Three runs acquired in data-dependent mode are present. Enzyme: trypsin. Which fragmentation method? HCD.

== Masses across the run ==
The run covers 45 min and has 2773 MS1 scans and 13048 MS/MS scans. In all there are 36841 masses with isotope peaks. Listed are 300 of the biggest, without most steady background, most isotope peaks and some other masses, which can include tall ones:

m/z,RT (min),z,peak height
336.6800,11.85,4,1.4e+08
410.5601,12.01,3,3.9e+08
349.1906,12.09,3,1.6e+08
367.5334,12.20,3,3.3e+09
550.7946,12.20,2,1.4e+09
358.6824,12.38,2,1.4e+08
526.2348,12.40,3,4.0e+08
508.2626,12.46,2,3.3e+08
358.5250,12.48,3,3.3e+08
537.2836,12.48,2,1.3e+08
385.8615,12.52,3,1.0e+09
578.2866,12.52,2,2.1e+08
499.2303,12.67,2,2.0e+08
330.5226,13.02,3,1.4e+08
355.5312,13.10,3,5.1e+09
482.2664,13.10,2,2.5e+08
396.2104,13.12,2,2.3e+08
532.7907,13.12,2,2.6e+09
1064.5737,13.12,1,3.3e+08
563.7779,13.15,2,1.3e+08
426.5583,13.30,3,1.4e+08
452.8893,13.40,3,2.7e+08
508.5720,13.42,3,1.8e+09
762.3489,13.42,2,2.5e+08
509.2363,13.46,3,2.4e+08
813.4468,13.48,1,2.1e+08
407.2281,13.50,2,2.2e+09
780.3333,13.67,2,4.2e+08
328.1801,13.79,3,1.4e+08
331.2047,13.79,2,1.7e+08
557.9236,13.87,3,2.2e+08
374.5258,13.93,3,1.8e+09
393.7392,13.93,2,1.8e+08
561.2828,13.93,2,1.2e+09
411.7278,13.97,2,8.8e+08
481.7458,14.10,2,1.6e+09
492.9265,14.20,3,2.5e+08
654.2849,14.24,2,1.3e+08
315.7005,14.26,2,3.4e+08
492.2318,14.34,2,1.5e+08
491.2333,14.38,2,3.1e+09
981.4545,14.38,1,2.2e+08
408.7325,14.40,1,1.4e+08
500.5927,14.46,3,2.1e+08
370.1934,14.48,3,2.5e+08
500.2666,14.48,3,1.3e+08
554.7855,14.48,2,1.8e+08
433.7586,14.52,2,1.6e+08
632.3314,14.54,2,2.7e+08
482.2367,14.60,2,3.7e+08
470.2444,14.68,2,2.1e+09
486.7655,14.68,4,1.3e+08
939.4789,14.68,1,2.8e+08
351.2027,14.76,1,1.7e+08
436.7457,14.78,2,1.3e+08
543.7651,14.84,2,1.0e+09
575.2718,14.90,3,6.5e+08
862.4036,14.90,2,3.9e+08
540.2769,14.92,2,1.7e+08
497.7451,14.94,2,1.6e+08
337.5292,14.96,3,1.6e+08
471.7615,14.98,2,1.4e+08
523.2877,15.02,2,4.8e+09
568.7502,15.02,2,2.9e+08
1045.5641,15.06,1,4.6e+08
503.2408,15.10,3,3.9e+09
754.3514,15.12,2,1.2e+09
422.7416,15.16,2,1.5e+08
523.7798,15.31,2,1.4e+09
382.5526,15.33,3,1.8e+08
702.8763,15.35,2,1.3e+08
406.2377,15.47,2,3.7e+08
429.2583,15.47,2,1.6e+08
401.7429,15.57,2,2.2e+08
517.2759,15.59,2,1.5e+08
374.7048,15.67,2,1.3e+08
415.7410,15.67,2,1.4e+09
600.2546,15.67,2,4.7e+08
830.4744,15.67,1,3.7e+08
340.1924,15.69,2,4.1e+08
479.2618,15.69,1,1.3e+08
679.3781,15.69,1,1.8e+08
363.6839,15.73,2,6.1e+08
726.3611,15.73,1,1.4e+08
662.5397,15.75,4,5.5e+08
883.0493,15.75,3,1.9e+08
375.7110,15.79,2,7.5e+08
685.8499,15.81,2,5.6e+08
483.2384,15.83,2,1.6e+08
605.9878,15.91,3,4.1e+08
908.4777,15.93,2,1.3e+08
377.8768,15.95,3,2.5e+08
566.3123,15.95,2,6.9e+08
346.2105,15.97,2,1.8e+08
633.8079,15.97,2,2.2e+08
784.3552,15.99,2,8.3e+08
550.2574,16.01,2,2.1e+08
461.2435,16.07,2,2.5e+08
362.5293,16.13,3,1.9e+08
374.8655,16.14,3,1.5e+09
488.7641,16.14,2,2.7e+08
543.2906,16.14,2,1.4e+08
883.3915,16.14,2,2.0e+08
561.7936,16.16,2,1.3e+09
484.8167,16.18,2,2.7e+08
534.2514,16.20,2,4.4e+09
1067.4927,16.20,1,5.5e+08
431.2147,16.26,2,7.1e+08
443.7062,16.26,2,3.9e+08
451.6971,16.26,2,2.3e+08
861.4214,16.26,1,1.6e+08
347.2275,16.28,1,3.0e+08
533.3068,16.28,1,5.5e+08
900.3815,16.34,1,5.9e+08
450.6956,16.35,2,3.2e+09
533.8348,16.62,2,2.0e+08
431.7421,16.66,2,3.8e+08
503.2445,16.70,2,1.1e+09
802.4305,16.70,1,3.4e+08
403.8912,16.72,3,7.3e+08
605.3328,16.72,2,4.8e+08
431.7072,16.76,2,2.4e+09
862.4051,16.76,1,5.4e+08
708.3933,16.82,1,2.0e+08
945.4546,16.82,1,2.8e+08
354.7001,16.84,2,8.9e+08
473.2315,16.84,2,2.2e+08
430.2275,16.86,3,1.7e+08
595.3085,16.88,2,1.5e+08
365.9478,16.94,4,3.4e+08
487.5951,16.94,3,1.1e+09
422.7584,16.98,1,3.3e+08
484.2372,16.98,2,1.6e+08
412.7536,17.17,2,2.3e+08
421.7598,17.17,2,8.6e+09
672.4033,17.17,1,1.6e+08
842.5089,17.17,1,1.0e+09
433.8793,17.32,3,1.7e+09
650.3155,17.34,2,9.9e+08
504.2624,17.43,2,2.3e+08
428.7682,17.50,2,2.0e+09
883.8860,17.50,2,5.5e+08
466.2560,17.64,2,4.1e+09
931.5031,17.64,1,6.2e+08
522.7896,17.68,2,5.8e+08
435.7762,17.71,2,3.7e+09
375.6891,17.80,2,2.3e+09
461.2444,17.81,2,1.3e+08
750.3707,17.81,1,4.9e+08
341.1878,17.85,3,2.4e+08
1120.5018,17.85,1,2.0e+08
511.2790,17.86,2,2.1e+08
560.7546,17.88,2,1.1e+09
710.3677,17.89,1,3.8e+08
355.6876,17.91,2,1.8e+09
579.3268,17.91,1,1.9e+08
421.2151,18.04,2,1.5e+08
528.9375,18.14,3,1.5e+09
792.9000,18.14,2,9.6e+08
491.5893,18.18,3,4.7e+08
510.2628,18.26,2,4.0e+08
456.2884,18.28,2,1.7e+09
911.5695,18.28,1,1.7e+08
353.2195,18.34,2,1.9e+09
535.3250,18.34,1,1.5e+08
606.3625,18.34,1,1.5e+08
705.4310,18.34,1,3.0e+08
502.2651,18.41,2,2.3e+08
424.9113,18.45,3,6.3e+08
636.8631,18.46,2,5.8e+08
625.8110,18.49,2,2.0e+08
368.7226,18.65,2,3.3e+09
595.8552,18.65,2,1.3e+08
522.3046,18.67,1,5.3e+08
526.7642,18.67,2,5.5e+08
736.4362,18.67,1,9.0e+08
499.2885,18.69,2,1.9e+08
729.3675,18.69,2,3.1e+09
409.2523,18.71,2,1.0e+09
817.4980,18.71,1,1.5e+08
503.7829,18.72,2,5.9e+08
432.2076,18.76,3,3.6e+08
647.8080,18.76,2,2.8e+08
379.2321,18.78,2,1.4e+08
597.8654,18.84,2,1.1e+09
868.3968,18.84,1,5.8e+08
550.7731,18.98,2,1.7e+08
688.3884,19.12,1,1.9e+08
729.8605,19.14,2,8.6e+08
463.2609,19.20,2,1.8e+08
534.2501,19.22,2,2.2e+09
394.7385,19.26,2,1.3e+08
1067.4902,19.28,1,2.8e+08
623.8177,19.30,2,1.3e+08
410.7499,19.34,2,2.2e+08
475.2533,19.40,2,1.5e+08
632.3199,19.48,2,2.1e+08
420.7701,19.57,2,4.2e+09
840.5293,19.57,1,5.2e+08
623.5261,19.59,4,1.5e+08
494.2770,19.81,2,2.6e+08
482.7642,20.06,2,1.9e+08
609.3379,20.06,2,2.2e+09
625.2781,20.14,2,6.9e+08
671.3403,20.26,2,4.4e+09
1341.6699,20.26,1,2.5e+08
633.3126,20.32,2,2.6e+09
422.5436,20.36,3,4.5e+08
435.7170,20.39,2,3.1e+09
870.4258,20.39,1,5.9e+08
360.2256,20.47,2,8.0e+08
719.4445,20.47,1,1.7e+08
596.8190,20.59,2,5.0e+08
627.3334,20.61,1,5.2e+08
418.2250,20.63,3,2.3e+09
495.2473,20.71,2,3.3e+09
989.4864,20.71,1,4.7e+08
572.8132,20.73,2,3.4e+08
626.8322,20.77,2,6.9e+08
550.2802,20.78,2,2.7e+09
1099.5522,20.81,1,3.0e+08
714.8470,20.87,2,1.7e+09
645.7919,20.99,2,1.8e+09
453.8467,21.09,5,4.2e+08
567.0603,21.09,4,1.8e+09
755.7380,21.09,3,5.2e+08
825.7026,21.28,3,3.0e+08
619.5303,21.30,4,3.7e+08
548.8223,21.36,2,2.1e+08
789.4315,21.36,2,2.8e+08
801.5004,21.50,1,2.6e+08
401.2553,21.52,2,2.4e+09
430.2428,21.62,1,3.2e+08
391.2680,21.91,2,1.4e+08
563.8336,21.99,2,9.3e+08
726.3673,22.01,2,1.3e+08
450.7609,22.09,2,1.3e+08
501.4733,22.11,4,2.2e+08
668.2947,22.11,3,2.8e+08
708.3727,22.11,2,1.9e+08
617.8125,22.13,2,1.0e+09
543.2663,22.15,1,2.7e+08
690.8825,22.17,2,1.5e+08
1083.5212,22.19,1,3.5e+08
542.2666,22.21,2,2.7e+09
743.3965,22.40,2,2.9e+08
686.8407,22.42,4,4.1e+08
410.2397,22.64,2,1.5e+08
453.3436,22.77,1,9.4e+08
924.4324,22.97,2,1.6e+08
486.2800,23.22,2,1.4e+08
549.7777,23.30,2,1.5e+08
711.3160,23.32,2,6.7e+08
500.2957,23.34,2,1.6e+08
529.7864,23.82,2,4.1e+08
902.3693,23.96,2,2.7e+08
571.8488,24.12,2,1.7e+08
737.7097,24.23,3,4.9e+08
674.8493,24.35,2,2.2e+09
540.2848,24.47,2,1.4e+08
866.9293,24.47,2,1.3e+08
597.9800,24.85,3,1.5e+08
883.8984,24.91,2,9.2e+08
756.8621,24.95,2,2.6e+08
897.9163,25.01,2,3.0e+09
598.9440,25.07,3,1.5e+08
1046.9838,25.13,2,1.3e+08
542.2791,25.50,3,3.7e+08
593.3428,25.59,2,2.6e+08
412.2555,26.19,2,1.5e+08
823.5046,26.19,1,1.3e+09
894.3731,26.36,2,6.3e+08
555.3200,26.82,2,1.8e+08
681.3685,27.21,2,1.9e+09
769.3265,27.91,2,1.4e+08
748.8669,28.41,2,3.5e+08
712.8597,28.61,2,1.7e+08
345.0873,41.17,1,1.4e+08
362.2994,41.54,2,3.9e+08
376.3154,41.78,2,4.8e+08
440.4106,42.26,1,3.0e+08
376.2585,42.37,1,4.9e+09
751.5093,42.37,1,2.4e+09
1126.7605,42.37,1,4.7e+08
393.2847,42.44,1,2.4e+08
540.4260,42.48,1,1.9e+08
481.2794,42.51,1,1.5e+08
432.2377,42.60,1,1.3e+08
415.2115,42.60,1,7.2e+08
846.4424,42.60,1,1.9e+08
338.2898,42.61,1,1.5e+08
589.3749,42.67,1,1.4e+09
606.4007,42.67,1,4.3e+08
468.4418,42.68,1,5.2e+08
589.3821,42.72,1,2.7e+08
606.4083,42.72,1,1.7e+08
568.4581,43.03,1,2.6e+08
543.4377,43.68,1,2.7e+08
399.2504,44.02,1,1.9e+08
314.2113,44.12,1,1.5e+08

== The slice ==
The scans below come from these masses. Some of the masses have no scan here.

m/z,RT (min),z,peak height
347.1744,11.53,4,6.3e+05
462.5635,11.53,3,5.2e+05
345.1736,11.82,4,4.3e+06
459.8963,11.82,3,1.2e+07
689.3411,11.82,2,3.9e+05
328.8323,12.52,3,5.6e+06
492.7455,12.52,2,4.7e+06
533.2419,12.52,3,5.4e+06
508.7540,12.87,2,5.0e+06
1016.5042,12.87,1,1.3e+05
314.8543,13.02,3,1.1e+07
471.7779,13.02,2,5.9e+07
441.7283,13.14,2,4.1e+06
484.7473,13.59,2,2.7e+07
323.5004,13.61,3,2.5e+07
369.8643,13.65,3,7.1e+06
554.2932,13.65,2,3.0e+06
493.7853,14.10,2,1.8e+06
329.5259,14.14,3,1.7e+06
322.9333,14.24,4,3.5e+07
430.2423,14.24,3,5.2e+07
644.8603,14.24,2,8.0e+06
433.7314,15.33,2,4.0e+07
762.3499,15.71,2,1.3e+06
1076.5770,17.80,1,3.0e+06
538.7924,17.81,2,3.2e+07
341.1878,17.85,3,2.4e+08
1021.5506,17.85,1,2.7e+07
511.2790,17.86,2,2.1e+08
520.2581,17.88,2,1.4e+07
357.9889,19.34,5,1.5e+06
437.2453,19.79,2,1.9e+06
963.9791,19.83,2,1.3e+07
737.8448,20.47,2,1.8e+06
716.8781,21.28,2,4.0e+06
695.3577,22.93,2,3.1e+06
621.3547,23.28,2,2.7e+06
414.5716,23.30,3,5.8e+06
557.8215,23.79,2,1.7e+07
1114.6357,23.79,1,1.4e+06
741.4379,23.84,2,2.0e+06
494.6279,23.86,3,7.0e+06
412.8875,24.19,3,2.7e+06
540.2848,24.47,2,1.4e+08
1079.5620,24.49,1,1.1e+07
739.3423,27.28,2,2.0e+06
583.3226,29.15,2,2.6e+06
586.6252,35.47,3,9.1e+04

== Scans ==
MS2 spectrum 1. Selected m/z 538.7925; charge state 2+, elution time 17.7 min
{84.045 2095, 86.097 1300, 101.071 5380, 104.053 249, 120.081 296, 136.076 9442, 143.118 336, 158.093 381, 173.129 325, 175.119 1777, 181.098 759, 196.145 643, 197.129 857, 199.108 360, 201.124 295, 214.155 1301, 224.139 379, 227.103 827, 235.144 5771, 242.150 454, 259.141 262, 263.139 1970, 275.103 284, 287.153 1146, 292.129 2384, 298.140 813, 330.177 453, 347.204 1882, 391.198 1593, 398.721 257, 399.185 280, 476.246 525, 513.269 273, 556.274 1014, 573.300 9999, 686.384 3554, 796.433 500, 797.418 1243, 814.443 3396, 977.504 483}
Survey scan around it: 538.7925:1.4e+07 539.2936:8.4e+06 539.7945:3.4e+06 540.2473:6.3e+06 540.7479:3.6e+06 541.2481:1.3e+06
Candidate: VYQLPEATR
Estimated probability: 99%
Interpreted peaks: y1 (175.119), y3 (347.204), y4 (476.246), y5 (573.300), y5++ (287.153), y6 (686.384), y7 (814.443), y8 (977.504), b2 (263.139), b3 (391.198), y1-NH3 (158.093), y2-NH3 (259.141), y3-NH3 (330.177), y5-NH3 (556.274), y7-H2O (796.433), y7-NH3 (797.418), y7-H2O++ (398.721), a2 (235.144), PE-CO internal (199.108), QL-CO internal (214.155), PE internal (227.103), QL internal (242.150), YQ internal (292.129), PEA internal (298.140), PEAT internal (399.185), immonium E-H2O (84.045), immonium L/I (86.097), immonium Q (101.071), immonium Y (136.076)

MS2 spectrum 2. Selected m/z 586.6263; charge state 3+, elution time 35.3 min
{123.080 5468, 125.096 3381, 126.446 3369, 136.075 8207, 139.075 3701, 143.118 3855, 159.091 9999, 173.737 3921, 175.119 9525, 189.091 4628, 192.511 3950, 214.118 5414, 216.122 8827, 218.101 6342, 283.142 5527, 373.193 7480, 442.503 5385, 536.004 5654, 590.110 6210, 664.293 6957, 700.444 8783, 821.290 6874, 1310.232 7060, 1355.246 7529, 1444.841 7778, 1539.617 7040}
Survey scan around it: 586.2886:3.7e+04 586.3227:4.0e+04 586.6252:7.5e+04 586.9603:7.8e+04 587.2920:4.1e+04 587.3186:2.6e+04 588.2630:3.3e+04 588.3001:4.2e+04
Candidate: no confident match

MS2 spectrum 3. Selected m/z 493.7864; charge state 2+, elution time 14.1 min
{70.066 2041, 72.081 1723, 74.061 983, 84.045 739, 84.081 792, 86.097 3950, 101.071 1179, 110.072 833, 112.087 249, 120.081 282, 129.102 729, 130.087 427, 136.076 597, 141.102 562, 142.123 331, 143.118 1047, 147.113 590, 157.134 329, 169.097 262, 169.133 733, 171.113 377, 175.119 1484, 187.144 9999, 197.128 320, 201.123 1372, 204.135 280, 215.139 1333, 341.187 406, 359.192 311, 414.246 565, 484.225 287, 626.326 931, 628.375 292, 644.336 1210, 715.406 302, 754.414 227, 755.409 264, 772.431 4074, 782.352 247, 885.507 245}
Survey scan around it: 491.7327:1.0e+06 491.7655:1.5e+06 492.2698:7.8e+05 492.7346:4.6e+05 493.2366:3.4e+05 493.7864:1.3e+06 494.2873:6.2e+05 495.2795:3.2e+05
Candidate: TLGSLRPDK
Estimated probability: 99%
Interpreted peaks: y1 (147.113), y6 (715.406), y7 (772.431), y8 (885.507), b2 (215.139), b4 (359.192), b6 (628.375), y1-H2O (129.102), y1-NH3 (130.087), y7-H2O (754.414), y7-NH3 (755.409), b2-H2O (197.128), a1 (74.061), a2 (187.144), LG-CO internal (143.118), LG internal (171.113), SL internal (201.123), GSLR internal (414.246), immonium P (70.066), immonium K-NH3 (84.081), immonium L/I (86.097), immonium R-NH3 (112.087)

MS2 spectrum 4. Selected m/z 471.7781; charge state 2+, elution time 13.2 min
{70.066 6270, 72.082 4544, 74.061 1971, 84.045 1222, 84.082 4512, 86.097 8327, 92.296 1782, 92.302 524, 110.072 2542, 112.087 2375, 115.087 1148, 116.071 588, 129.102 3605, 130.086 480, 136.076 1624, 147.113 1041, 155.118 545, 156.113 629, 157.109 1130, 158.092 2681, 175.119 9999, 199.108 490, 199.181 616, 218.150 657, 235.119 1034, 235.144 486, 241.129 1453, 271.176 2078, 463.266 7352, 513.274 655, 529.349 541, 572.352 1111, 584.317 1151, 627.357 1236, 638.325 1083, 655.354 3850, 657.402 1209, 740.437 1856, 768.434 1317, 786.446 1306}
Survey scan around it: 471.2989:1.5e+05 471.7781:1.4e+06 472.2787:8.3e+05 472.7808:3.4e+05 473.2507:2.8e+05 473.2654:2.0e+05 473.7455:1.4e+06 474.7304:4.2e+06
Candidate: REQVAALR
Estimated probability: 99%
Interpreted peaks: y1 (175.119), y5 (529.349), y6 (657.402), y7 (786.446), b4 (513.274), b5 (584.317), b6 (655.354), b7 (768.434), y1-H2O (157.109), y1-NH3 (158.092), y2-NH3 (271.176), b6-NH3 (638.325), a6 (627.357), a7 (740.437), p-NH3++ (463.266), immonium V (72.082), immonium E-H2O (84.045), immonium L/I (86.097), immonium R-NH3 (112.087)

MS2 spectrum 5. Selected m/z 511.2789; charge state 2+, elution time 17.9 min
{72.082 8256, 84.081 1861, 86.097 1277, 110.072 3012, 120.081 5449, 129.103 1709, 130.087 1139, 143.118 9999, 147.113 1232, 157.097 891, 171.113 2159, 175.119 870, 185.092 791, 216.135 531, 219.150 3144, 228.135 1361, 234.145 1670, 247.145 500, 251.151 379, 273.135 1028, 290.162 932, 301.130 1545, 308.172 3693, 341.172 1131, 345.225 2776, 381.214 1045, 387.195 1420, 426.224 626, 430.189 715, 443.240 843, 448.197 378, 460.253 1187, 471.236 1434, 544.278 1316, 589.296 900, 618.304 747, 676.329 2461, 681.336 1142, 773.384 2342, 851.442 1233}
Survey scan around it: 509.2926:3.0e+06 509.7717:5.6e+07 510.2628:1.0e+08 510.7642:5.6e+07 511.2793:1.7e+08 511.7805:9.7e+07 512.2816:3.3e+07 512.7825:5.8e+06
Candidate: AVGLHYFSK
Estimated probability: 99%
Interpreted peaks: y1 (147.113), y2 (234.145), y3 (381.214), y4 (544.278), y5 (681.336), y5++ (341.172), y7 (851.442), y7++ (426.224), b2 (171.113), b3 (228.135), y1-H2O (129.103), y1-NH3 (130.087), y2-H2O (216.135), a2 (143.118), VG internal (157.097), LH internal (251.151), HY-CO internal (273.135), HY internal (301.130), GLH internal (308.172), HYF internal (448.197), GLHY internal (471.236), immonium V (72.082), immonium K-NH3 (84.081), immonium L/I (86.097), immonium H (110.072), immonium F (120.081)

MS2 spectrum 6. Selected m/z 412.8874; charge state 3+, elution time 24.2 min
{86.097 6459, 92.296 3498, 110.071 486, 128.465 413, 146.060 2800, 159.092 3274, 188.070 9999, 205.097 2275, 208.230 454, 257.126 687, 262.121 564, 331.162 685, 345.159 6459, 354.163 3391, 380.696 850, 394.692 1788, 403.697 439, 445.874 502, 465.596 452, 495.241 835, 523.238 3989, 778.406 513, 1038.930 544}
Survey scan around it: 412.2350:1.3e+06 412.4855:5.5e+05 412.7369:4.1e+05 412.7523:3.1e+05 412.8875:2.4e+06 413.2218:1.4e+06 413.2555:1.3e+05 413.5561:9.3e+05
Candidate: DRNHPSVIIW
Estimated probability: 85%
Not ruled out: something else - 15%
Interpreted peaks: y1 (205.097), b4 (523.238), b4++ (262.121), b6++ (354.163), b7++ (403.697), b6-H2O++ (345.159), b7-H2O++ (394.692), a4 (495.241), immonium L/I (86.097), immonium H (110.071), immonium W (159.092)

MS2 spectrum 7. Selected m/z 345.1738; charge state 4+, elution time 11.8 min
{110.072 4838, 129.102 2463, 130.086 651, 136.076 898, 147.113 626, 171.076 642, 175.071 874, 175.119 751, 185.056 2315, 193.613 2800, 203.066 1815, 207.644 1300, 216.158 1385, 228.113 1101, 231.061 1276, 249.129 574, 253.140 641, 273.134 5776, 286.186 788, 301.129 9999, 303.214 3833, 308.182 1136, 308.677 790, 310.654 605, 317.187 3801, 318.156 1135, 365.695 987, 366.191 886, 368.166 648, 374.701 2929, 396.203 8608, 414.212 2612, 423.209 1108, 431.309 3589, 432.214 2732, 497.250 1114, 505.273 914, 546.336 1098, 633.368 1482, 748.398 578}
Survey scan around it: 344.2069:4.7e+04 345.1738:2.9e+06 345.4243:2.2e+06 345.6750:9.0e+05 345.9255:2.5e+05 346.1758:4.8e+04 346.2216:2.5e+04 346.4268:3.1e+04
Candidate: HYLTDDSDKRK
Estimated probability: 99%
Interpreted peaks: y1 (147.113), y2 (303.214), y3 (431.309), y3++ (216.158), y4 (546.336), y5 (633.368), y5++ (317.187), y6 (748.398), y6++ (374.701), y7++ (432.214), b2 (301.129), b3 (414.212), y1-H2O (129.102), y1-NH3 (130.086), y2-NH3 (286.186), y3-NH3++ (207.644), y5-H2O++ (308.182), y5-NH3++ (308.677), y6-H2O++ (365.695), y6-NH3++ (366.191), y7-H2O++ (423.209), b3-H2O (396.203), b4-H2O (497.250), b4-H2O++ (249.129), a2 (273.134), DS-CO internal (175.071), DS-H2O internal (185.056), DS internal (203.066), DD internal (231.061), immonium H (110.072), immonium Y (136.076)

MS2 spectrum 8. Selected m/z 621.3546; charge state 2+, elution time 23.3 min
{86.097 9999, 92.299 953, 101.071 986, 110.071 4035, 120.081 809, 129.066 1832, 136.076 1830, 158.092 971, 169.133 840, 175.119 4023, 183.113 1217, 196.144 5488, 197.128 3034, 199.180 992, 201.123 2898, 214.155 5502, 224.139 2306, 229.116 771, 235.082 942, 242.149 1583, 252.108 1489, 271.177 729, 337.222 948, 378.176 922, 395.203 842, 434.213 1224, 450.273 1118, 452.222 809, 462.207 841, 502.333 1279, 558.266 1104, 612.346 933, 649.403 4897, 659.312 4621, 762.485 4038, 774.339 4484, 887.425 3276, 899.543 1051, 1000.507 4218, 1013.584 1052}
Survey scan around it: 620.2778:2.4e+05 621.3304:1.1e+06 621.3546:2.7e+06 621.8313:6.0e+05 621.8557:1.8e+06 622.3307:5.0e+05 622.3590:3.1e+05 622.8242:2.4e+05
Candidate: EVNHLFTIIR
Estimated probability: 99%
Interpreted peaks: y1 (175.119), y4 (502.333), y5 (649.403), y6 (762.485), y7 (899.543), y7++ (450.273), y8 (1013.584), b2 (229.116), y1-NH3 (158.092), y2-NH3 (271.177), b4-H2O (462.207), a2 (201.123), p-H2O++ (612.346), NH internal (252.108), immonium L/I (86.097), immonium H (110.071), immonium F (120.081)
Likely co-fragmented peptide: QILLDTYYGR/2 at m/z 621.33, with b2 (242.149), y3 (395.203), y4 (558.266), y5 (659.312), y6 (774.339), y7 (887.425), y8 (1000.507)

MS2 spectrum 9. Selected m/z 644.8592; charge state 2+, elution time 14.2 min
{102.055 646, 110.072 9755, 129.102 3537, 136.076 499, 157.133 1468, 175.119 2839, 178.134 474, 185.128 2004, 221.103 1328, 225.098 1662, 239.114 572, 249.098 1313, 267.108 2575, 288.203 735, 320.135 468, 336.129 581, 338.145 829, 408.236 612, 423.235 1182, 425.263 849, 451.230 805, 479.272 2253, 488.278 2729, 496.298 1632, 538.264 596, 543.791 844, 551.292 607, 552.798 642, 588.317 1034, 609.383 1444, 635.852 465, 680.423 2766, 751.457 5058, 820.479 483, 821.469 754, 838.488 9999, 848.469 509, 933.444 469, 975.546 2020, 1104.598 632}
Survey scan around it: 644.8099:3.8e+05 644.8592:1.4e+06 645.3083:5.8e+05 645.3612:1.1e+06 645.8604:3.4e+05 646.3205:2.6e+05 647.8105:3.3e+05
Candidate: IAEHSAALAHIR
Estimated probability: 99%
Interpreted peaks: y1 (175.119), y2 (288.203), y3 (425.263), y4 (496.298), y5 (609.383), y6 (680.423), y7 (751.457), y8 (838.488), y9 (975.546), y9++ (488.278), y10 (1104.598), y10++ (552.798), y11++ (588.317), b2 (185.128), b4 (451.230), b5 (538.264), y3-NH3 (408.236), y4-NH3 (479.272), y8-H2O (820.479), y8-NH3 (821.469), y10-H2O++ (543.791), a2 (157.133), a4 (423.235), p-H2O++ (635.852), HS internal (225.098), EH-CO internal (239.114), EH-H2O internal (249.098), EH internal (267.108), AEH-H2O internal (320.135), AEH internal (338.145), immonium E (102.055), immonium H (110.072)

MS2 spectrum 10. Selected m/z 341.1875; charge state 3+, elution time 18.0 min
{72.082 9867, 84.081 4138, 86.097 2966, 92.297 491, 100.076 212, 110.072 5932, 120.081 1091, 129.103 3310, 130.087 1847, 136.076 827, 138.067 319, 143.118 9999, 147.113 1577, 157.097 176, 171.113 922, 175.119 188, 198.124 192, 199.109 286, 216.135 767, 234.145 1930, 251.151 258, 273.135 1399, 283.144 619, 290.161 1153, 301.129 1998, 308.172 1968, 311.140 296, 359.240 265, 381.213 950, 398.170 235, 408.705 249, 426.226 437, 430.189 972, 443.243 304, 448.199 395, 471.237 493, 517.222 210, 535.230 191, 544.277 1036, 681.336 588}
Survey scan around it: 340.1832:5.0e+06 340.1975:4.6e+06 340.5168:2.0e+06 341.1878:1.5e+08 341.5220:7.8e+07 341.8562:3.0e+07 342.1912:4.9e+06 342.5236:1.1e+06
The same neutral mass as scan 5, at another charge and at about the same time. Shared peaks include that scan's b2, y1, y2, y3, y4, y5 and y7++.
Candidate: AVGLHYFSK
Estimated probability: 99%
Interpreted peaks: y1 (147.113), y2 (234.145), y3 (381.213), y4 (544.277), y5 (681.336), y7++ (426.226), b2 (171.113), y1-H2O (129.103), y1-NH3 (130.087), y2-H2O (216.135), a2 (143.118), VG internal (157.097), LH internal (251.151), HY-CO internal (273.135), YF-CO internal (283.144), HY internal (301.129), GLH internal (308.172), YF internal (311.140), YFS internal (398.170), HYF internal (448.199), GLHY internal (471.237), HYFS internal (535.230), immonium V (72.082), immonium K-NH3 (84.081), immonium L/I (86.097), immonium H (110.072), immonium F (120.081), immonium Y (136.076)

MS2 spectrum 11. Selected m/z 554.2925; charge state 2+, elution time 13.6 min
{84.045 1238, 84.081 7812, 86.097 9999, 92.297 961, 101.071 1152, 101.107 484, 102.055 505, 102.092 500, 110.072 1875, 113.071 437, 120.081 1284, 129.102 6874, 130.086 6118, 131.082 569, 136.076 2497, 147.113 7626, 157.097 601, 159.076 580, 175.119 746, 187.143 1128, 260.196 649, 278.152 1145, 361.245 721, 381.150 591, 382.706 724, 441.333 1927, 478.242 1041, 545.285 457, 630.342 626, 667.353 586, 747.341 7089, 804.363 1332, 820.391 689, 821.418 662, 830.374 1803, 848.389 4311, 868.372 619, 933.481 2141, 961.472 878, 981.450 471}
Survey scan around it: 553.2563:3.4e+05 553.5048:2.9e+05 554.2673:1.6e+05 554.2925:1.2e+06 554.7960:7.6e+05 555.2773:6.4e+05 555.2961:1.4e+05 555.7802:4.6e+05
Candidate: ASYRPGDTIK
Estimated probability: 98%
Interpreted peaks: y1 (147.113), y2 (260.196), y3 (361.245), y6 (630.342), b2 (159.076), b4 (478.242), b7 (747.341), b8 (848.389), b9 (961.472), y1-H2O (129.102), y1-NH3 (130.086), b8-H2O (830.374), a2 (131.082), a8 (820.391), a9 (933.481), p-H2O++ (545.285), immonium K-NH3 (84.081), immonium L/I (86.097), immonium K (101.107), immonium Y (136.076)

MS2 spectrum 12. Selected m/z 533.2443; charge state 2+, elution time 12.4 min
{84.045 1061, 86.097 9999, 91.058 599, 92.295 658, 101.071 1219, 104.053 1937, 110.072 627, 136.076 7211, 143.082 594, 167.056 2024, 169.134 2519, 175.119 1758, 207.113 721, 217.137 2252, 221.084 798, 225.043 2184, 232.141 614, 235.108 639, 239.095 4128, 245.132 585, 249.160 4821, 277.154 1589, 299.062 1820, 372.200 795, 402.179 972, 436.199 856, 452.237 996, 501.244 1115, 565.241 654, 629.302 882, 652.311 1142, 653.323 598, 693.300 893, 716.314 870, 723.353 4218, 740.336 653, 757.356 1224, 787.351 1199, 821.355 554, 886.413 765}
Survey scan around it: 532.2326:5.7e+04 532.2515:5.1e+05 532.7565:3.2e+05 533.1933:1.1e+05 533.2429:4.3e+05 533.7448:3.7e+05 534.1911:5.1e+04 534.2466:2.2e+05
Candidate: IMQQEGM(+15.99)GR
Estimated probability: 90%
Interpreted peaks: y1 (175.119), y2 (232.141), y4 (436.199), y5 (565.241), y6 (693.300), y7 (821.355), b2 (245.132), y4-CH4SO (372.200), y5-CH4SO (501.244), y6-CH4SO (629.302), y7-CH4SO (757.356), y7-H2O++ (402.179), a2 (217.137), immonium E-H2O (84.045), immonium L/I (86.097), immonium Q (101.071), immonium M (104.053)

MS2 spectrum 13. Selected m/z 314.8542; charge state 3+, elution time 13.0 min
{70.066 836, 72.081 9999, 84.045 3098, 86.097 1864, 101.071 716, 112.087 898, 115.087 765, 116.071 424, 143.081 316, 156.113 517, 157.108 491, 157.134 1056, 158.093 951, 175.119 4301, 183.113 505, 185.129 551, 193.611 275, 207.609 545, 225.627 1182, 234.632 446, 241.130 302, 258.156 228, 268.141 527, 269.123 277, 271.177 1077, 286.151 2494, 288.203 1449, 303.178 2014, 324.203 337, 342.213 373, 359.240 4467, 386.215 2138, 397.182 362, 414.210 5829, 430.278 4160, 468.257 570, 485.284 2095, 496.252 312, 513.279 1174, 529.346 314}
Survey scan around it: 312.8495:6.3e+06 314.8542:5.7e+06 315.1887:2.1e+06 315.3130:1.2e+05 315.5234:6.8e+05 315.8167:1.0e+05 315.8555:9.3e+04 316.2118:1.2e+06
The same neutral mass as scan 4, in a different charge state and at about the same time. The peaks in common include scan 4's b4, y1 and y5.
Candidate: REQVAALR
Estimated probability: 99%
Interpreted peaks: y1 (175.119), y2 (288.203), y3 (359.240), y4 (430.278), y5 (529.346), b2 (286.151), b3 (414.210), b3++ (207.609), b4 (513.279), y1-H2O (157.108), y1-NH3 (158.093), y2-NH3 (271.177), y3-NH3 (342.213), b2-H2O (268.141), b2-NH3 (269.123), b3-NH3 (397.182), b4-NH3 (496.252), a2 (258.156), a3 (386.215), a4 (485.284), AA-CO internal (115.087), AA internal (143.081), AL-CO internal (157.134), AL internal (185.129), immonium V (72.081), immonium E-H2O (84.045), immonium L/I (86.097), immonium Q (101.071), immonium R-NH3 (112.087)

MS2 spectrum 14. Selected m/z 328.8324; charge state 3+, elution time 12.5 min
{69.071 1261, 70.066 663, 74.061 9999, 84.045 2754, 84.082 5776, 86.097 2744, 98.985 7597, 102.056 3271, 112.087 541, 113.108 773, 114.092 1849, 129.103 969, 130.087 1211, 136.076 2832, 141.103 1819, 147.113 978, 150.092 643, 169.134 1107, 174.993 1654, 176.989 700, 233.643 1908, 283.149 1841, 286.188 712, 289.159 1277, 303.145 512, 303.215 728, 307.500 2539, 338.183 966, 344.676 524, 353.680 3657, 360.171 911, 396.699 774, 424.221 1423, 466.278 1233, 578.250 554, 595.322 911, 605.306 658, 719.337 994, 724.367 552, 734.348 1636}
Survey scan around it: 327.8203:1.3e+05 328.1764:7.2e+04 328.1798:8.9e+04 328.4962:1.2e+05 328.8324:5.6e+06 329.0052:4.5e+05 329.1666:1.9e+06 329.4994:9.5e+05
Candidate: M(+15.99)LEEYRK
Estimated probability: 99%
Interpreted peaks: y1 (147.113), y1++ (74.061), y2 (303.215), y3 (466.278), y3++ (233.643), y4 (595.322), y5 (724.367), y1-H2O (129.103), y1-NH3 (130.087), y2-NH3 (286.188), y4-H2O++ (289.159), y5-H2O++ (353.680), p-CH4SO+++ (307.500), immonium E-H2O (84.045), immonium K-NH3 (84.082), immonium L/I (86.097), immonium E (102.056), immonium R-NH3 (112.087), immonium Y (136.076)

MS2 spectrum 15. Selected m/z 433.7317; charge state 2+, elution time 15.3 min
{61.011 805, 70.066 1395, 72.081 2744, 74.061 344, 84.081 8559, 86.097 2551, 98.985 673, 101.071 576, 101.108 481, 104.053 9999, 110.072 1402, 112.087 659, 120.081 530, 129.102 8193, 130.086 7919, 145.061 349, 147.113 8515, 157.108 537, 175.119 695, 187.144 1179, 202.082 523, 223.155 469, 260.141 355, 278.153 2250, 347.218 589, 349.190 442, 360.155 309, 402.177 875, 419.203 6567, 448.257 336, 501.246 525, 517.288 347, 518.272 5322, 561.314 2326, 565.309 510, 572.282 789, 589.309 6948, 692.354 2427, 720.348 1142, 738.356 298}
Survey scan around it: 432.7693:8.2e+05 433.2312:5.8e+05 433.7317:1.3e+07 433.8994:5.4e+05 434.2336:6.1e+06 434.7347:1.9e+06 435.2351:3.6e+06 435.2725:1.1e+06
Candidate: RFDVAMK
Estimated probability: 99%
Interpreted peaks: y1 (147.113), y2 (278.153), y3 (349.190), y4 (448.257), b3 (419.203), b4 (518.272), b5 (589.309), b6 (720.348), y1-H2O (129.102), y1-NH3 (130.086), y2-H2O (260.141), b3-NH3 (402.177), b4-NH3 (501.246), b5-NH3 (572.282), a5 (561.314), a6 (692.354), immonium V (72.081), immonium K-NH3 (84.081), immonium K (101.108), immonium M (104.053), immonium R-NH3 (112.087), immonium F (120.081)

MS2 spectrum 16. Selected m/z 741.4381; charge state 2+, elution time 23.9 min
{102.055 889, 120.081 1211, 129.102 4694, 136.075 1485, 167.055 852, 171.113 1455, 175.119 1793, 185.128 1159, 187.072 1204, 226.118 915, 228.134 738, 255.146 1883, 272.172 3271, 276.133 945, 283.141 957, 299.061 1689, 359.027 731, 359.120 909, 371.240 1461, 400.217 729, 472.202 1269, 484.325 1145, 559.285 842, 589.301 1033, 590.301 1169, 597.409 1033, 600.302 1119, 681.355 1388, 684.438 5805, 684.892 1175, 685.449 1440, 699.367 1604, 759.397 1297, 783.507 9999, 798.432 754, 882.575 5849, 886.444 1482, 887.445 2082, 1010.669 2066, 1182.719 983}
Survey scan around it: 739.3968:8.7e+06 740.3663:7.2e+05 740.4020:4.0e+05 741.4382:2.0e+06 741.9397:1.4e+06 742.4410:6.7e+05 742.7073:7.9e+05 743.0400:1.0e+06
Candidate: LGEGDKVVSLIVPR
Estimated probability: 99%
Interpreted peaks: y1 (175.119), y2 (272.172), y3 (371.240), y4 (484.325), y5 (597.409), y6 (684.438), y7 (783.507), y8 (882.575), y9 (1010.669), y11 (1182.719), y13++ (684.892), b2 (171.113), b5 (472.202), b6 (600.302), b7 (699.367), b8 (798.432), y2-NH3 (255.146), b7-H2O (681.355), GE internal (187.072), GEGD internal (359.120), GDKV internal (400.217), immonium E (102.055)

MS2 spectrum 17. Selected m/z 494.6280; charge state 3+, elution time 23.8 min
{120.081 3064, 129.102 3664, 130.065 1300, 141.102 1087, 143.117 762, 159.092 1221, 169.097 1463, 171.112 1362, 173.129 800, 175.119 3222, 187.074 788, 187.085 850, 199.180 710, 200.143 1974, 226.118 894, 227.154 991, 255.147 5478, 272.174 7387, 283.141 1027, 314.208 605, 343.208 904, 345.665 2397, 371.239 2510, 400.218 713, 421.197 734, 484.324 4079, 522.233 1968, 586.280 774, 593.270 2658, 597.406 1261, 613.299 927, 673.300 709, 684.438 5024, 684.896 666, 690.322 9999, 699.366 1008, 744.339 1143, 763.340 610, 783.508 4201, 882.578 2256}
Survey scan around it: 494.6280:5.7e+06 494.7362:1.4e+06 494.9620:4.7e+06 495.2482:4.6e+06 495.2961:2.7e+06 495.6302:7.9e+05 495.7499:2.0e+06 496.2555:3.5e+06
The same neutral mass as scan 16, in a different charge state and at about the same time. Shared peaks include scan 16's y2, y3, y4, y5, y6, y7, y8 and y13++.
Candidate: LGEGDKVVSLIVPR
Estimated probability: 99%
Interpreted peaks: y1 (175.119), y2 (272.174), y3 (371.239), y4 (484.324), y5 (597.406), y6 (684.438), y7 (783.508), y8 (882.578), y13++ (684.896), b2 (171.112), b7 (699.366), y2-NH3 (255.147), a2 (143.117), SLI internal (314.208), GDKV internal (400.218)

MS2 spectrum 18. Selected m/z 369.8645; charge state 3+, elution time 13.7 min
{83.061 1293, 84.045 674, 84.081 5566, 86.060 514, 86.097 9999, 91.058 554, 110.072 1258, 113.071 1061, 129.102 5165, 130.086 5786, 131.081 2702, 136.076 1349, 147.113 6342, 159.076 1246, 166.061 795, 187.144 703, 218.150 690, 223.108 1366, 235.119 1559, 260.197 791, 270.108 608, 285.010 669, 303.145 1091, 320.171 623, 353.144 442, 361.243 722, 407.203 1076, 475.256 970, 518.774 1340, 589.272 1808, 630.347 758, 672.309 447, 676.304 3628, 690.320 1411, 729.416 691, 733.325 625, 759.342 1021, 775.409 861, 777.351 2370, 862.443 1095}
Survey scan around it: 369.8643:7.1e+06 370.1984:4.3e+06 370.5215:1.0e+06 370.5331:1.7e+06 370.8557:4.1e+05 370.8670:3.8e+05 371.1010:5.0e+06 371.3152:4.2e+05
The same neutral mass as scan 11, in a different charge state and at about the same time. Shared peaks include that scan's b2, y1, y2, y3 and y6.
Candidate: ASYRPGDTIK
Estimated probability: 99%
Interpreted peaks: y1 (147.113), y2 (260.197), y3 (361.243), y6 (630.347), y8++ (475.256), y9++ (518.774), b2 (159.076), y1-H2O (129.102), y1-NH3 (130.086), a2 (131.081), PGD internal (270.108), YR internal (320.171), SYR internal (407.203), immonium K-NH3 (84.081), immonium L/I (86.097), immonium Y (136.076)

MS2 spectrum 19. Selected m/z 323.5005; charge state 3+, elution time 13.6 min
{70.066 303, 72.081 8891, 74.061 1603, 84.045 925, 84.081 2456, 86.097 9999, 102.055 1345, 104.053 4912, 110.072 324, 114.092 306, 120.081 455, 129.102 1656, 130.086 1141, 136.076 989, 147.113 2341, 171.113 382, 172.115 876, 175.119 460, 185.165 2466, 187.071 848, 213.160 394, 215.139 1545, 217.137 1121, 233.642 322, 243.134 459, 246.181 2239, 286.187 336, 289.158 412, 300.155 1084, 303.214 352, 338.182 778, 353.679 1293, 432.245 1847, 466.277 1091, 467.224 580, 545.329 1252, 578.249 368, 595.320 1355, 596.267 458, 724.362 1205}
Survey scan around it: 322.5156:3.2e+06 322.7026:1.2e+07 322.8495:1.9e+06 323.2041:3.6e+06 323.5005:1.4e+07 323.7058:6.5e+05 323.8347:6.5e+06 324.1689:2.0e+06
Against scan 14, this peptide measures about 16.00 Da lighter. The peaks in common include that scan's y1, y1++, y2, y3, y3++, y4 and y5.
Candidate: MLEEYRK
Estimated probability: 99%
Interpreted peaks: y1 (147.113), y1++ (74.061), y2 (303.214), y3 (466.277), y3++ (233.642), y4 (595.320), y5 (724.362), y1-H2O (129.102), y1-NH3 (130.086), y2-NH3 (286.187), y4-H2O++ (289.158), y5-H2O++ (353.679), a2 (217.137), LE-CO internal (215.139), LE internal (243.134), immonium E-H2O (84.045), immonium K-NH3 (84.081), immonium L/I (86.097), immonium E (102.055), immonium M (104.053), immonium Y (136.076)

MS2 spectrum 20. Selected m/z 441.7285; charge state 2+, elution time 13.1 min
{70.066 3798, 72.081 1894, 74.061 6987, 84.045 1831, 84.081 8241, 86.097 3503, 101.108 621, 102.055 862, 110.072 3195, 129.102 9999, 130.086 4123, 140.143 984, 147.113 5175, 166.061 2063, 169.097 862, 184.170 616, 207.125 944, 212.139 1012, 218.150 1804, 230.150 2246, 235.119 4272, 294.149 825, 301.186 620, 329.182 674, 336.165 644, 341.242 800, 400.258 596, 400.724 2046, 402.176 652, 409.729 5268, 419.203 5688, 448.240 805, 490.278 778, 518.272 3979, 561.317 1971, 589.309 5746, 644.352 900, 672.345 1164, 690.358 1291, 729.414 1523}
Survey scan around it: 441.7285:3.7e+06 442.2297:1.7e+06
Relative to scan 15, the neutral mass is about 15.99 Da heavier. Shared peaks include that scan's b3, b4, b5 and y1. Moved by the same mass: that scan's y2 to 294.149.
Candidate: RFDVAM(+15.99)K
Estimated probability: 99%
Interpreted peaks: y1 (147.113), y2 (294.149), b3 (419.203), b4 (518.272), b5 (589.309), y1-H2O (129.102), y1-NH3 (130.086), y2-CH4SO (230.150), y3-CH4SO (301.186), y4-CH4SO (400.258), b3-NH3 (402.176), b6-CH4SO (672.345), a4 (490.278), a5 (561.317), p-CH4SO++ (409.729), immonium V (72.081), immonium K-NH3 (84.081), immonium K (101.108)

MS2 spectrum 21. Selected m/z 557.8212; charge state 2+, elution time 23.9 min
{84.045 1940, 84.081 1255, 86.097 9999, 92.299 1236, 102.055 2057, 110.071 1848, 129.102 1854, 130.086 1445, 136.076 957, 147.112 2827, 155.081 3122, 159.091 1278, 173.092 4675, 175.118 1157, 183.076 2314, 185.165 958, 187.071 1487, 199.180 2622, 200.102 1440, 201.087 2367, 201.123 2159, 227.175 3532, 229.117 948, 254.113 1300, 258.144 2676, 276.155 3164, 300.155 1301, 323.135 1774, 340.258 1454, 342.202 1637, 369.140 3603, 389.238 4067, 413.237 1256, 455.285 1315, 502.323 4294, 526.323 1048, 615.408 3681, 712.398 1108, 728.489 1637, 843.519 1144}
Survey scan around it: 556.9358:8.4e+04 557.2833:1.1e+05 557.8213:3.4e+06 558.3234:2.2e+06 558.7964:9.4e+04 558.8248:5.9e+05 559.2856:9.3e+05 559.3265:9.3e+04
Candidate: EAADIILLEK
Estimated probability: 99%
Interpreted peaks: y1 (147.112), y2 (276.155), y3 (389.238), y4 (502.323), y5 (615.408), y6 (728.489), y7 (843.519), b2 (201.087), y1-H2O (129.102), y1-NH3 (130.086), y2-H2O (258.144), b2-H2O (183.076), b3-H2O (254.113), b4-H2O (369.140), a1 (102.055), a2 (173.092), AD internal (187.071), II-CO internal (199.180), DI-CO internal (201.123), II internal (227.175), DI internal (229.117), ADI internal (300.155), IIL internal (340.258), DII internal (342.202), ADII internal (413.237), DIIL internal (455.285), immonium E-H2O (84.045), immonium K-NH3 (84.081), immonium L/I (86.097)

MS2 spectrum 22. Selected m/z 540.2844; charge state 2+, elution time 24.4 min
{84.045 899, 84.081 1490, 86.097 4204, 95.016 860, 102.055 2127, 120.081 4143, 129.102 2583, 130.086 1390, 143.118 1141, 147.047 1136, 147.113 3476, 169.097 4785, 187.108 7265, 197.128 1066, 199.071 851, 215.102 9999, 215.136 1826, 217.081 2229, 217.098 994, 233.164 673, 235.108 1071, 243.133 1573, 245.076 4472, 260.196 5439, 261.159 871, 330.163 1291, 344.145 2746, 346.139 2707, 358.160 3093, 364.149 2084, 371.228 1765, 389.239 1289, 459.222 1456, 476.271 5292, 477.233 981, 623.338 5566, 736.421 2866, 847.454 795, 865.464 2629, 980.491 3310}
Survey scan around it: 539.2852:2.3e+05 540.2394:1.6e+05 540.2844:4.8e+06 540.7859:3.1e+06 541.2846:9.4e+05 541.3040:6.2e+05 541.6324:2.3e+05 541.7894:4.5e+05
Candidate: VDELFSELK
Estimated probability: 99%
Interpreted peaks: y1 (147.113), y2 (260.196), y3 (389.239), y4 (476.271), y5 (623.338), y6 (736.421), y7 (865.464), y8 (980.491), b2 (215.102), b3 (344.145), y1-H2O (129.102), y1-NH3 (130.086), y3-H2O (371.228), y7-H2O (847.454), a2 (187.108), SE-H2O internal (199.071), SE internal (217.081), FS-H2O internal (217.098), LF-CO internal (233.164), FS internal (235.108), EL internal (243.133), DE internal (245.076), LF internal (261.159), SEL internal (330.163), FSE-H2O internal (346.139), DEL internal (358.160), FSE internal (364.149), ELFS internal (477.233), immonium E-H2O (84.045), immonium K-NH3 (84.081), immonium L/I (86.097), immonium E (102.055), immonium F (120.081)

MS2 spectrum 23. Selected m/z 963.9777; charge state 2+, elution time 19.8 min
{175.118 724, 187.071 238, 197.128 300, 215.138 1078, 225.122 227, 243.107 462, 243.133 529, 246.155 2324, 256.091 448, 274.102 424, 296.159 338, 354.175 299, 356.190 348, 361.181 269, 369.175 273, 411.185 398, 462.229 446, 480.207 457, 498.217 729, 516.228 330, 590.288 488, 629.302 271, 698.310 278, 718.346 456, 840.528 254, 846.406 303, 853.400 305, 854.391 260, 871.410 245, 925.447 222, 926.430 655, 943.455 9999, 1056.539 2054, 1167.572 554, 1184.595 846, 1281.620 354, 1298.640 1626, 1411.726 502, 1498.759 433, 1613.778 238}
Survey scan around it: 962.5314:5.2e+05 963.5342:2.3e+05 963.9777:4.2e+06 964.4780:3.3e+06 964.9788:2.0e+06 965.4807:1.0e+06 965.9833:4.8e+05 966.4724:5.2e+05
Candidate: EIADSLNQLPQQQTDAR
Estimated probability: 99%
Interpreted peaks: y1 (175.118), y2 (246.155), y3 (361.181), y4 (462.229), y5 (590.288), y6 (718.346), y7 (846.406), y8 (943.455), y9 (1056.539), y10 (1184.595), y11 (1298.640), y12 (1411.726), y13 (1498.759), y14 (1613.778), b2 (243.133), b5 (516.228), b8 (871.410), y8-H2O (925.447), y8-NH3 (926.430), y10-NH3 (1167.572), y11-NH3 (1281.620), b2-H2O (225.122), b3-H2O (296.159), b4-H2O (411.185), b5-H2O (498.217), b8-H2O (853.400), b8-NH3 (854.391), a2 (215.138), AD internal (187.071), NQ internal (243.107), ADS-H2O internal (256.091), ADS internal (274.102), PQQ internal (354.175), LNQ internal (356.190), PQQQTD internal (698.310)

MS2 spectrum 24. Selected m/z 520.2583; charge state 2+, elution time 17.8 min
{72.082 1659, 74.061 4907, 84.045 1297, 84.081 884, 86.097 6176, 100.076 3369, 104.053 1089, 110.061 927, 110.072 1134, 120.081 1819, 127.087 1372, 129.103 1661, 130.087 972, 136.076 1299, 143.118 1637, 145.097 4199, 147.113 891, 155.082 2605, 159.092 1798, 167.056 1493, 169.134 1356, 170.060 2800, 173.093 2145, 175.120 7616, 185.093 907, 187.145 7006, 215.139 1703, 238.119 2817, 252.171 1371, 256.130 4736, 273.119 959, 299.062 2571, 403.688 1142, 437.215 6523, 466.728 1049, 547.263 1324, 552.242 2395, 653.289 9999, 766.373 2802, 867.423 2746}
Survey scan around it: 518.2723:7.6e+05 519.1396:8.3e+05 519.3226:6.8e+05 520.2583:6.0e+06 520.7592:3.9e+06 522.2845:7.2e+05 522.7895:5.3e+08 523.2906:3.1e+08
Candidate: ATTITDFDR
Estimated probability: 99%
Interpreted peaks: y1 (175.120), y3 (437.215), y4 (552.242), y5 (653.289), y6 (766.373), y7 (867.423), b2 (173.093), y2-NH3 (273.119), b2-H2O (155.082), b3-H2O (256.130), a2 (145.097), TI-CO internal (187.145), TI internal (215.139), immonium T (74.061), immonium L/I (86.097), immonium F (120.081)

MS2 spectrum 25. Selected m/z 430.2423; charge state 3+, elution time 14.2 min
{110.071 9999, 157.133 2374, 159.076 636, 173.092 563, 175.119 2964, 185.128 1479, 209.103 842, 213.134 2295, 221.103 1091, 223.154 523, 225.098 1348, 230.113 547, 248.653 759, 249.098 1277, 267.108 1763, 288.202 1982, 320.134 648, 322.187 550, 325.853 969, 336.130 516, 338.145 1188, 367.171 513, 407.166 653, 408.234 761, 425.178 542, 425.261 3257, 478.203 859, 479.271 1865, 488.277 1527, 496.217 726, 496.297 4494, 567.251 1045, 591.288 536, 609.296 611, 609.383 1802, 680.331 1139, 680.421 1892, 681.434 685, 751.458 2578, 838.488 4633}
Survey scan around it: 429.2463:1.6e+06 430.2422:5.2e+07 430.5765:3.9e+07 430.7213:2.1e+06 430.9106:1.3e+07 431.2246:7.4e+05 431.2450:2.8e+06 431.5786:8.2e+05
The same neutral mass as scan 9, in a different charge state and at about the same time. The peaks in common include scan 9's y2, y3, y4, y5, y6, y7, y8 and y9++.
Candidate: IAEHSAALAHIR
Estimated probability: 99%
Interpreted peaks: y1 (175.119), y2 (288.202), y3 (425.261), y3++ (213.134), y4 (496.297), y4++ (248.653), y5 (609.383), y6 (680.421), y7 (751.458), y8 (838.488), y9++ (488.277), y9+++ (325.853), b2 (185.128), b6 (609.296), b7 (680.331), y3-NH3 (408.234), y4-NH3 (479.271), b6-H2O (591.288), a2 (157.133), SA internal (159.076), AH internal (209.103), HS internal (225.098), SAA internal (230.113), EH-H2O internal (249.098), EH internal (267.108), AEH-H2O internal (320.134), LAH internal (322.187), AEH internal (338.145), HSAA internal (367.171), AEHS internal (425.178), immonium H (110.071)

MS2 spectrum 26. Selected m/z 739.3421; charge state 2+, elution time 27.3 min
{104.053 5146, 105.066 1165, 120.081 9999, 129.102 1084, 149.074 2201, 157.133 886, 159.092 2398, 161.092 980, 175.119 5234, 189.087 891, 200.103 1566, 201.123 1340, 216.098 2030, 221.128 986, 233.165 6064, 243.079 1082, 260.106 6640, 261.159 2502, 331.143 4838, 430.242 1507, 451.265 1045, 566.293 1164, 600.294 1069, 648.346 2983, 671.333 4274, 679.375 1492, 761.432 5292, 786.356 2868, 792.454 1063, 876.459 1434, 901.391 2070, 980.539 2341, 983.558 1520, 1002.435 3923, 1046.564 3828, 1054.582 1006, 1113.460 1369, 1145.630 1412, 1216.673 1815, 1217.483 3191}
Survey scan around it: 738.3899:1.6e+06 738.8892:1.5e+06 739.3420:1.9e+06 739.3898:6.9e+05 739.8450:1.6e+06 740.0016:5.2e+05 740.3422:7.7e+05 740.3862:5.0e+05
Candidate: LFSQTDDAFMFR
Estimated probability: 99%
Interpreted peaks: y1 (175.119), y4 (600.294), y5 (671.333), y6 (786.356), y7 (901.391), y8 (1002.435), b2 (261.159), y9-NH3 (1113.460), a2 (233.165), SQ internal (216.098), immonium M (104.053), immonium F (120.081)
Likely co-fragmented peptide: MQAVGLDLPFQTR/2 at m/z 738.39, with b2 (260.106), b3 (331.143), y5 (648.346), y6 (761.432), y7 (876.459), y9 (1046.564), y10 (1145.630), y11 (1216.673)

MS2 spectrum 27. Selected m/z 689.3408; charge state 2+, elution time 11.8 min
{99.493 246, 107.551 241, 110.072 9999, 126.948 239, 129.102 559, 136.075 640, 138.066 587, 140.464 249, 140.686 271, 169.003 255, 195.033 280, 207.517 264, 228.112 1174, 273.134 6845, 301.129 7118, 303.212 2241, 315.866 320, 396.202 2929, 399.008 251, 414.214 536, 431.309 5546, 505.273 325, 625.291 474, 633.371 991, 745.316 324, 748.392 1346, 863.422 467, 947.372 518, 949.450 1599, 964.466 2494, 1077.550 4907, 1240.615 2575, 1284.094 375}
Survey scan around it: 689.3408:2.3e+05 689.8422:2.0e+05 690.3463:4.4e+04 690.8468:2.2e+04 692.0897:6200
Same neutral mass as scan 7, at another charge and at about the same time. Shared peaks include that scan's b2, b3, y2, y3, y5 and y6.
Candidate: HYLTDDSDKRK
Estimated probability: 99%
Interpreted peaks: y2 (303.212), y3 (431.309), y5 (633.371), y6 (748.392), y7 (863.422), y8 (964.466), y9 (1077.550), y10 (1240.615), b2 (301.129), b3 (414.214), b6 (745.316), b8 (947.372), y1-H2O (129.102), b3-H2O (396.202), a2 (273.134), immonium H (110.072), immonium Y (136.075)

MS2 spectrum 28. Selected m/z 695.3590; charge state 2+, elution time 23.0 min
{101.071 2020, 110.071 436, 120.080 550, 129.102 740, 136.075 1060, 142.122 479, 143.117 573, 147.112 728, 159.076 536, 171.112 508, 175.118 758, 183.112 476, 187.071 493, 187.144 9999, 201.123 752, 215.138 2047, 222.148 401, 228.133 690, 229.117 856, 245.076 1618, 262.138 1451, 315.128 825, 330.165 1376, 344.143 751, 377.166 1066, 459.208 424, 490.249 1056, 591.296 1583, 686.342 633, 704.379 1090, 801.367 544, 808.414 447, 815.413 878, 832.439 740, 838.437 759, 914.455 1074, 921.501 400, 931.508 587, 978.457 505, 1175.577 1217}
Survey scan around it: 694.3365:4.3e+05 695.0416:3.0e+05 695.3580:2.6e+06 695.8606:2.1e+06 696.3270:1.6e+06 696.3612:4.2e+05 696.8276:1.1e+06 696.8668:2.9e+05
Candidate: TLDEVQLTLDDK
Estimated probability: 99%
Interpreted peaks: y1 (147.112), y2 (262.138), y3 (377.166), y4 (490.249), y5 (591.296), y6 (704.379), y7 (832.439), y8 (931.508), y10 (1175.577), b2 (215.138), b3 (330.165), b4 (459.208), y1-H2O (129.102), y7-NH3 (815.413), a2 (187.144), LD-CO internal (201.123), VQ internal (228.133), LD internal (229.117), DE internal (245.076), DEV internal (344.143), immonium Q (101.071)

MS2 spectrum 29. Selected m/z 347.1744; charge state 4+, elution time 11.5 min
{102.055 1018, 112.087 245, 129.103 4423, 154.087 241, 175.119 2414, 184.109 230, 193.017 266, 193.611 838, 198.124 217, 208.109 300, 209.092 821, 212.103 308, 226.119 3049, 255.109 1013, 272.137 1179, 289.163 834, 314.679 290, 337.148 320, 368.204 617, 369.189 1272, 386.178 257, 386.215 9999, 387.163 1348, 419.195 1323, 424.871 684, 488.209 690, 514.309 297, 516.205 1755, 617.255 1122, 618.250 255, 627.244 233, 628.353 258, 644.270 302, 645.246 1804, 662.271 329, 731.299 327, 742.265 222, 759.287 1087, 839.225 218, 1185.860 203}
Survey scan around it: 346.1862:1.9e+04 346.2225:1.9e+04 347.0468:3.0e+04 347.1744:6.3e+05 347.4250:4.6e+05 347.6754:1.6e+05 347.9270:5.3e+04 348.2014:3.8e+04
Candidate: IDRDEENKPNR
Estimated probability: 99%
Interpreted peaks: y1 (175.119), y2 (289.163), y3 (386.215), y3++ (193.611), y4 (514.309), y5 (628.353), y5++ (314.679), y10+++ (424.871), y2-NH3 (272.137), y3-H2O (368.204), y3-NH3 (369.189), b3-H2O++ (184.109), PN internal (212.103), DRD internal (387.163), DRDE internal (516.205), immonium E (102.055), immonium R-NH3 (112.087)

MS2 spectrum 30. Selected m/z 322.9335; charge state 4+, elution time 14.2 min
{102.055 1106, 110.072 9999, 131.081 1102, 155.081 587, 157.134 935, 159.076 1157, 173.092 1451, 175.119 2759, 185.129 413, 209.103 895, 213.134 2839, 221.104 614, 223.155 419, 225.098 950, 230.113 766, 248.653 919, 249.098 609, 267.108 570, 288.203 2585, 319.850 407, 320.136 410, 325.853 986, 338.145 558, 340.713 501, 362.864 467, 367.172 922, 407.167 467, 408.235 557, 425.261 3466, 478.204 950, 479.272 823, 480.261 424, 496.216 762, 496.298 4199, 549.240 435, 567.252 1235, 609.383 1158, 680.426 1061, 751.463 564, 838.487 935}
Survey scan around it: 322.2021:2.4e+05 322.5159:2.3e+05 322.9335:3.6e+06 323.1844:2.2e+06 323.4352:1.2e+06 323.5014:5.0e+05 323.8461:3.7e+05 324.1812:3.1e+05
Same neutral mass as scan 25, at another charge and at about the same time. The peaks in common include scan 25's y3++, y4, y4++, y5, y6, y7, y8 and y9+++.
Candidate: IAEHSAALAHIR
Estimated probability: 99%
Interpreted peaks: y1 (175.119), y2 (288.203), y3 (425.261), y3++ (213.134), y4 (496.298), y4++ (248.653), y5 (609.383), y6 (680.426), y6++ (340.713), y7 (751.463), y8 (838.487), y9+++ (325.853), b2 (185.129), y3-NH3 (408.235), y4-NH3 (479.272), a2 (157.134), SA-CO internal (131.081), SA internal (159.076), AH internal (209.103), HS internal (225.098), SAA internal (230.113), EH-H2O internal (249.098), EH internal (267.108), AEH-H2O internal (320.136), AEH internal (338.145), HSAA internal (367.172), immonium E (102.055), immonium H (110.072)

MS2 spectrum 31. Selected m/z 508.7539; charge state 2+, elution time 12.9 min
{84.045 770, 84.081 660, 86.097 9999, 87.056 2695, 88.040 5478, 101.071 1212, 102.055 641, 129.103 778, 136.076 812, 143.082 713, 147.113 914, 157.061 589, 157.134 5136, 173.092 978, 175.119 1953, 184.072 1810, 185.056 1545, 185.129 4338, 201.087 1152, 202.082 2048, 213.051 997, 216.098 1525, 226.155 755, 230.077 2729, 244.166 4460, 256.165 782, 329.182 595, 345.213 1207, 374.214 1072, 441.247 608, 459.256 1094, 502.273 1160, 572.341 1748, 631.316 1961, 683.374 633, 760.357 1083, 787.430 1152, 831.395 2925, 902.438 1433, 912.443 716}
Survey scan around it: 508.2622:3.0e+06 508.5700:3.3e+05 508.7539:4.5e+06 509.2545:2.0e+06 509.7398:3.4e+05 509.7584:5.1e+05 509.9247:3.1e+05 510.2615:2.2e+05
Candidate: NDSQLNTPK
Estimated probability: 99%
Interpreted peaks: y1 (147.113), y2 (244.166), y3 (345.213), y4 (459.256), y5 (572.341), y7 (787.430), b2 (230.077), y1-H2O (129.103), y2-H2O (226.155), y4-H2O (441.247), y6-NH3 (683.374), b2-NH3 (213.051), a1 (87.056), a2 (202.082), SQ internal (216.098), SQL internal (329.182), immonium Q-NH3 (84.045), immonium K-NH3 (84.081), immonium L/I (86.097), immonium D (88.040), immonium Q (101.071)
Likely co-fragmented peptide: LAAEEQAQR/2 at m/z 508.26, with y1 (175.119), b2 (185.129), b3 (256.165), y3 (374.214), y4 (502.273), y5 (631.316), y6 (760.357), y7 (831.395), y8 (902.438)

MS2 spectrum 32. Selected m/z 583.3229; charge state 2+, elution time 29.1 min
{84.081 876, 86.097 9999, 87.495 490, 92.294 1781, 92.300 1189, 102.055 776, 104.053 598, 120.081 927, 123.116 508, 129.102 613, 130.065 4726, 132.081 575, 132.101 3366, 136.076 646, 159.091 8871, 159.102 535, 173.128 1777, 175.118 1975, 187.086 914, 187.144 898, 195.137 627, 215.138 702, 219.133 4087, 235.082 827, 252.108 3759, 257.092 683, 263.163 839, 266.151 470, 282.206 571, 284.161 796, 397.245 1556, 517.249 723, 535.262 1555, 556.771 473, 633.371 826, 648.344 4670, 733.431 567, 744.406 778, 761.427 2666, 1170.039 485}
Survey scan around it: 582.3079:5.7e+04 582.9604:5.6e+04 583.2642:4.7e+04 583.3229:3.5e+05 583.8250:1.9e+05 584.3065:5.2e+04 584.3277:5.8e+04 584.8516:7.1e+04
Candidate: NHPSVIIWSL
Estimated probability: 99%
Interpreted peaks: y1 (132.101), y2 (219.133), b2 (252.108), b5 (535.262), b6 (648.344), b7 (761.427), b2-NH3 (235.082), b5-H2O (517.249), b7-NH3 (744.406), a7 (733.431), PSV-H2O internal (266.151), PSV internal (284.161), PSVI internal (397.245), immonium L/I (86.097), immonium W (159.091)

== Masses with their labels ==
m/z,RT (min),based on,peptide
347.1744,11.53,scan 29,IDRDEENKPNR
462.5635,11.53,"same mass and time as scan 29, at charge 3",IDRDEENKPNR
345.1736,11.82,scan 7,HYLTDDSDKRK
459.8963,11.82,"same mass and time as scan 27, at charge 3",HYLTDDSDKRK
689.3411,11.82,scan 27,HYLTDDSDKRK
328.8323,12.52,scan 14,M(+15.99)LEEYRK
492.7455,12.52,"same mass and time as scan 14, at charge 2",M(+15.99)LEEYRK
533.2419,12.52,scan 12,IMQQEGM(+15.99)GR
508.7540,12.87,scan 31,NDSQLNTPK
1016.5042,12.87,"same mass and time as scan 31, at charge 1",NDSQLNTPK
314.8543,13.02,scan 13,REQVAALR
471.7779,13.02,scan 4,REQVAALR
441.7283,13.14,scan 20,RFDVAM(+15.99)K
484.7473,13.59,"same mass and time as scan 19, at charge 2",MLEEYRK
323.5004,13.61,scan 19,MLEEYRK
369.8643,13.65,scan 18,ASYRPGDTIK
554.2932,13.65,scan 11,ASYRPGDTIK
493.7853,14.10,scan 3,TLGSLRPDK
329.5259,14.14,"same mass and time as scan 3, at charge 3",TLGSLRPDK
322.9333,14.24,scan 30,IAEHSAALAHIR
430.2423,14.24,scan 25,IAEHSAALAHIR
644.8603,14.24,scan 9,IAEHSAALAHIR
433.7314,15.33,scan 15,RFDVAMK
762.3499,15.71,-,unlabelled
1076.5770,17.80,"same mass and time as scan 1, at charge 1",VYQLPEATR
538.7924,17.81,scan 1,VYQLPEATR
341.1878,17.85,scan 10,AVGLHYFSK
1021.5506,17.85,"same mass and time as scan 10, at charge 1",AVGLHYFSK
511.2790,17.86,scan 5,AVGLHYFSK
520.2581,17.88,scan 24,ATTITDFDR
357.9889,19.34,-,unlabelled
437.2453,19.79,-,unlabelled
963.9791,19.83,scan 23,EIADSLNQLPQQQTDAR
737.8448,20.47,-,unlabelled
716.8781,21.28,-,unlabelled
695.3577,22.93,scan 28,TLDEVQLTLDDK
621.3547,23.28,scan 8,EVNHLFTIIR
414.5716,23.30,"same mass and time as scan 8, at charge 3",EVNHLFTIIR
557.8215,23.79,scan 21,EAADIILLEK
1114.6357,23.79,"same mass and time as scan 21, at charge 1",EAADIILLEK
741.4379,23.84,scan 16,LGEGDKVVSLIVPR
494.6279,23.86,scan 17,LGEGDKVVSLIVPR
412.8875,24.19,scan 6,DRNHPSVIIW
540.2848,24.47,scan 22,VDELFSELK
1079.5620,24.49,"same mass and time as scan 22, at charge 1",VDELFSELK
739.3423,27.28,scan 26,LFSQTDDAFMFR
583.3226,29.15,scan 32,NHPSVIIWSL
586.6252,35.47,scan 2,unlabelled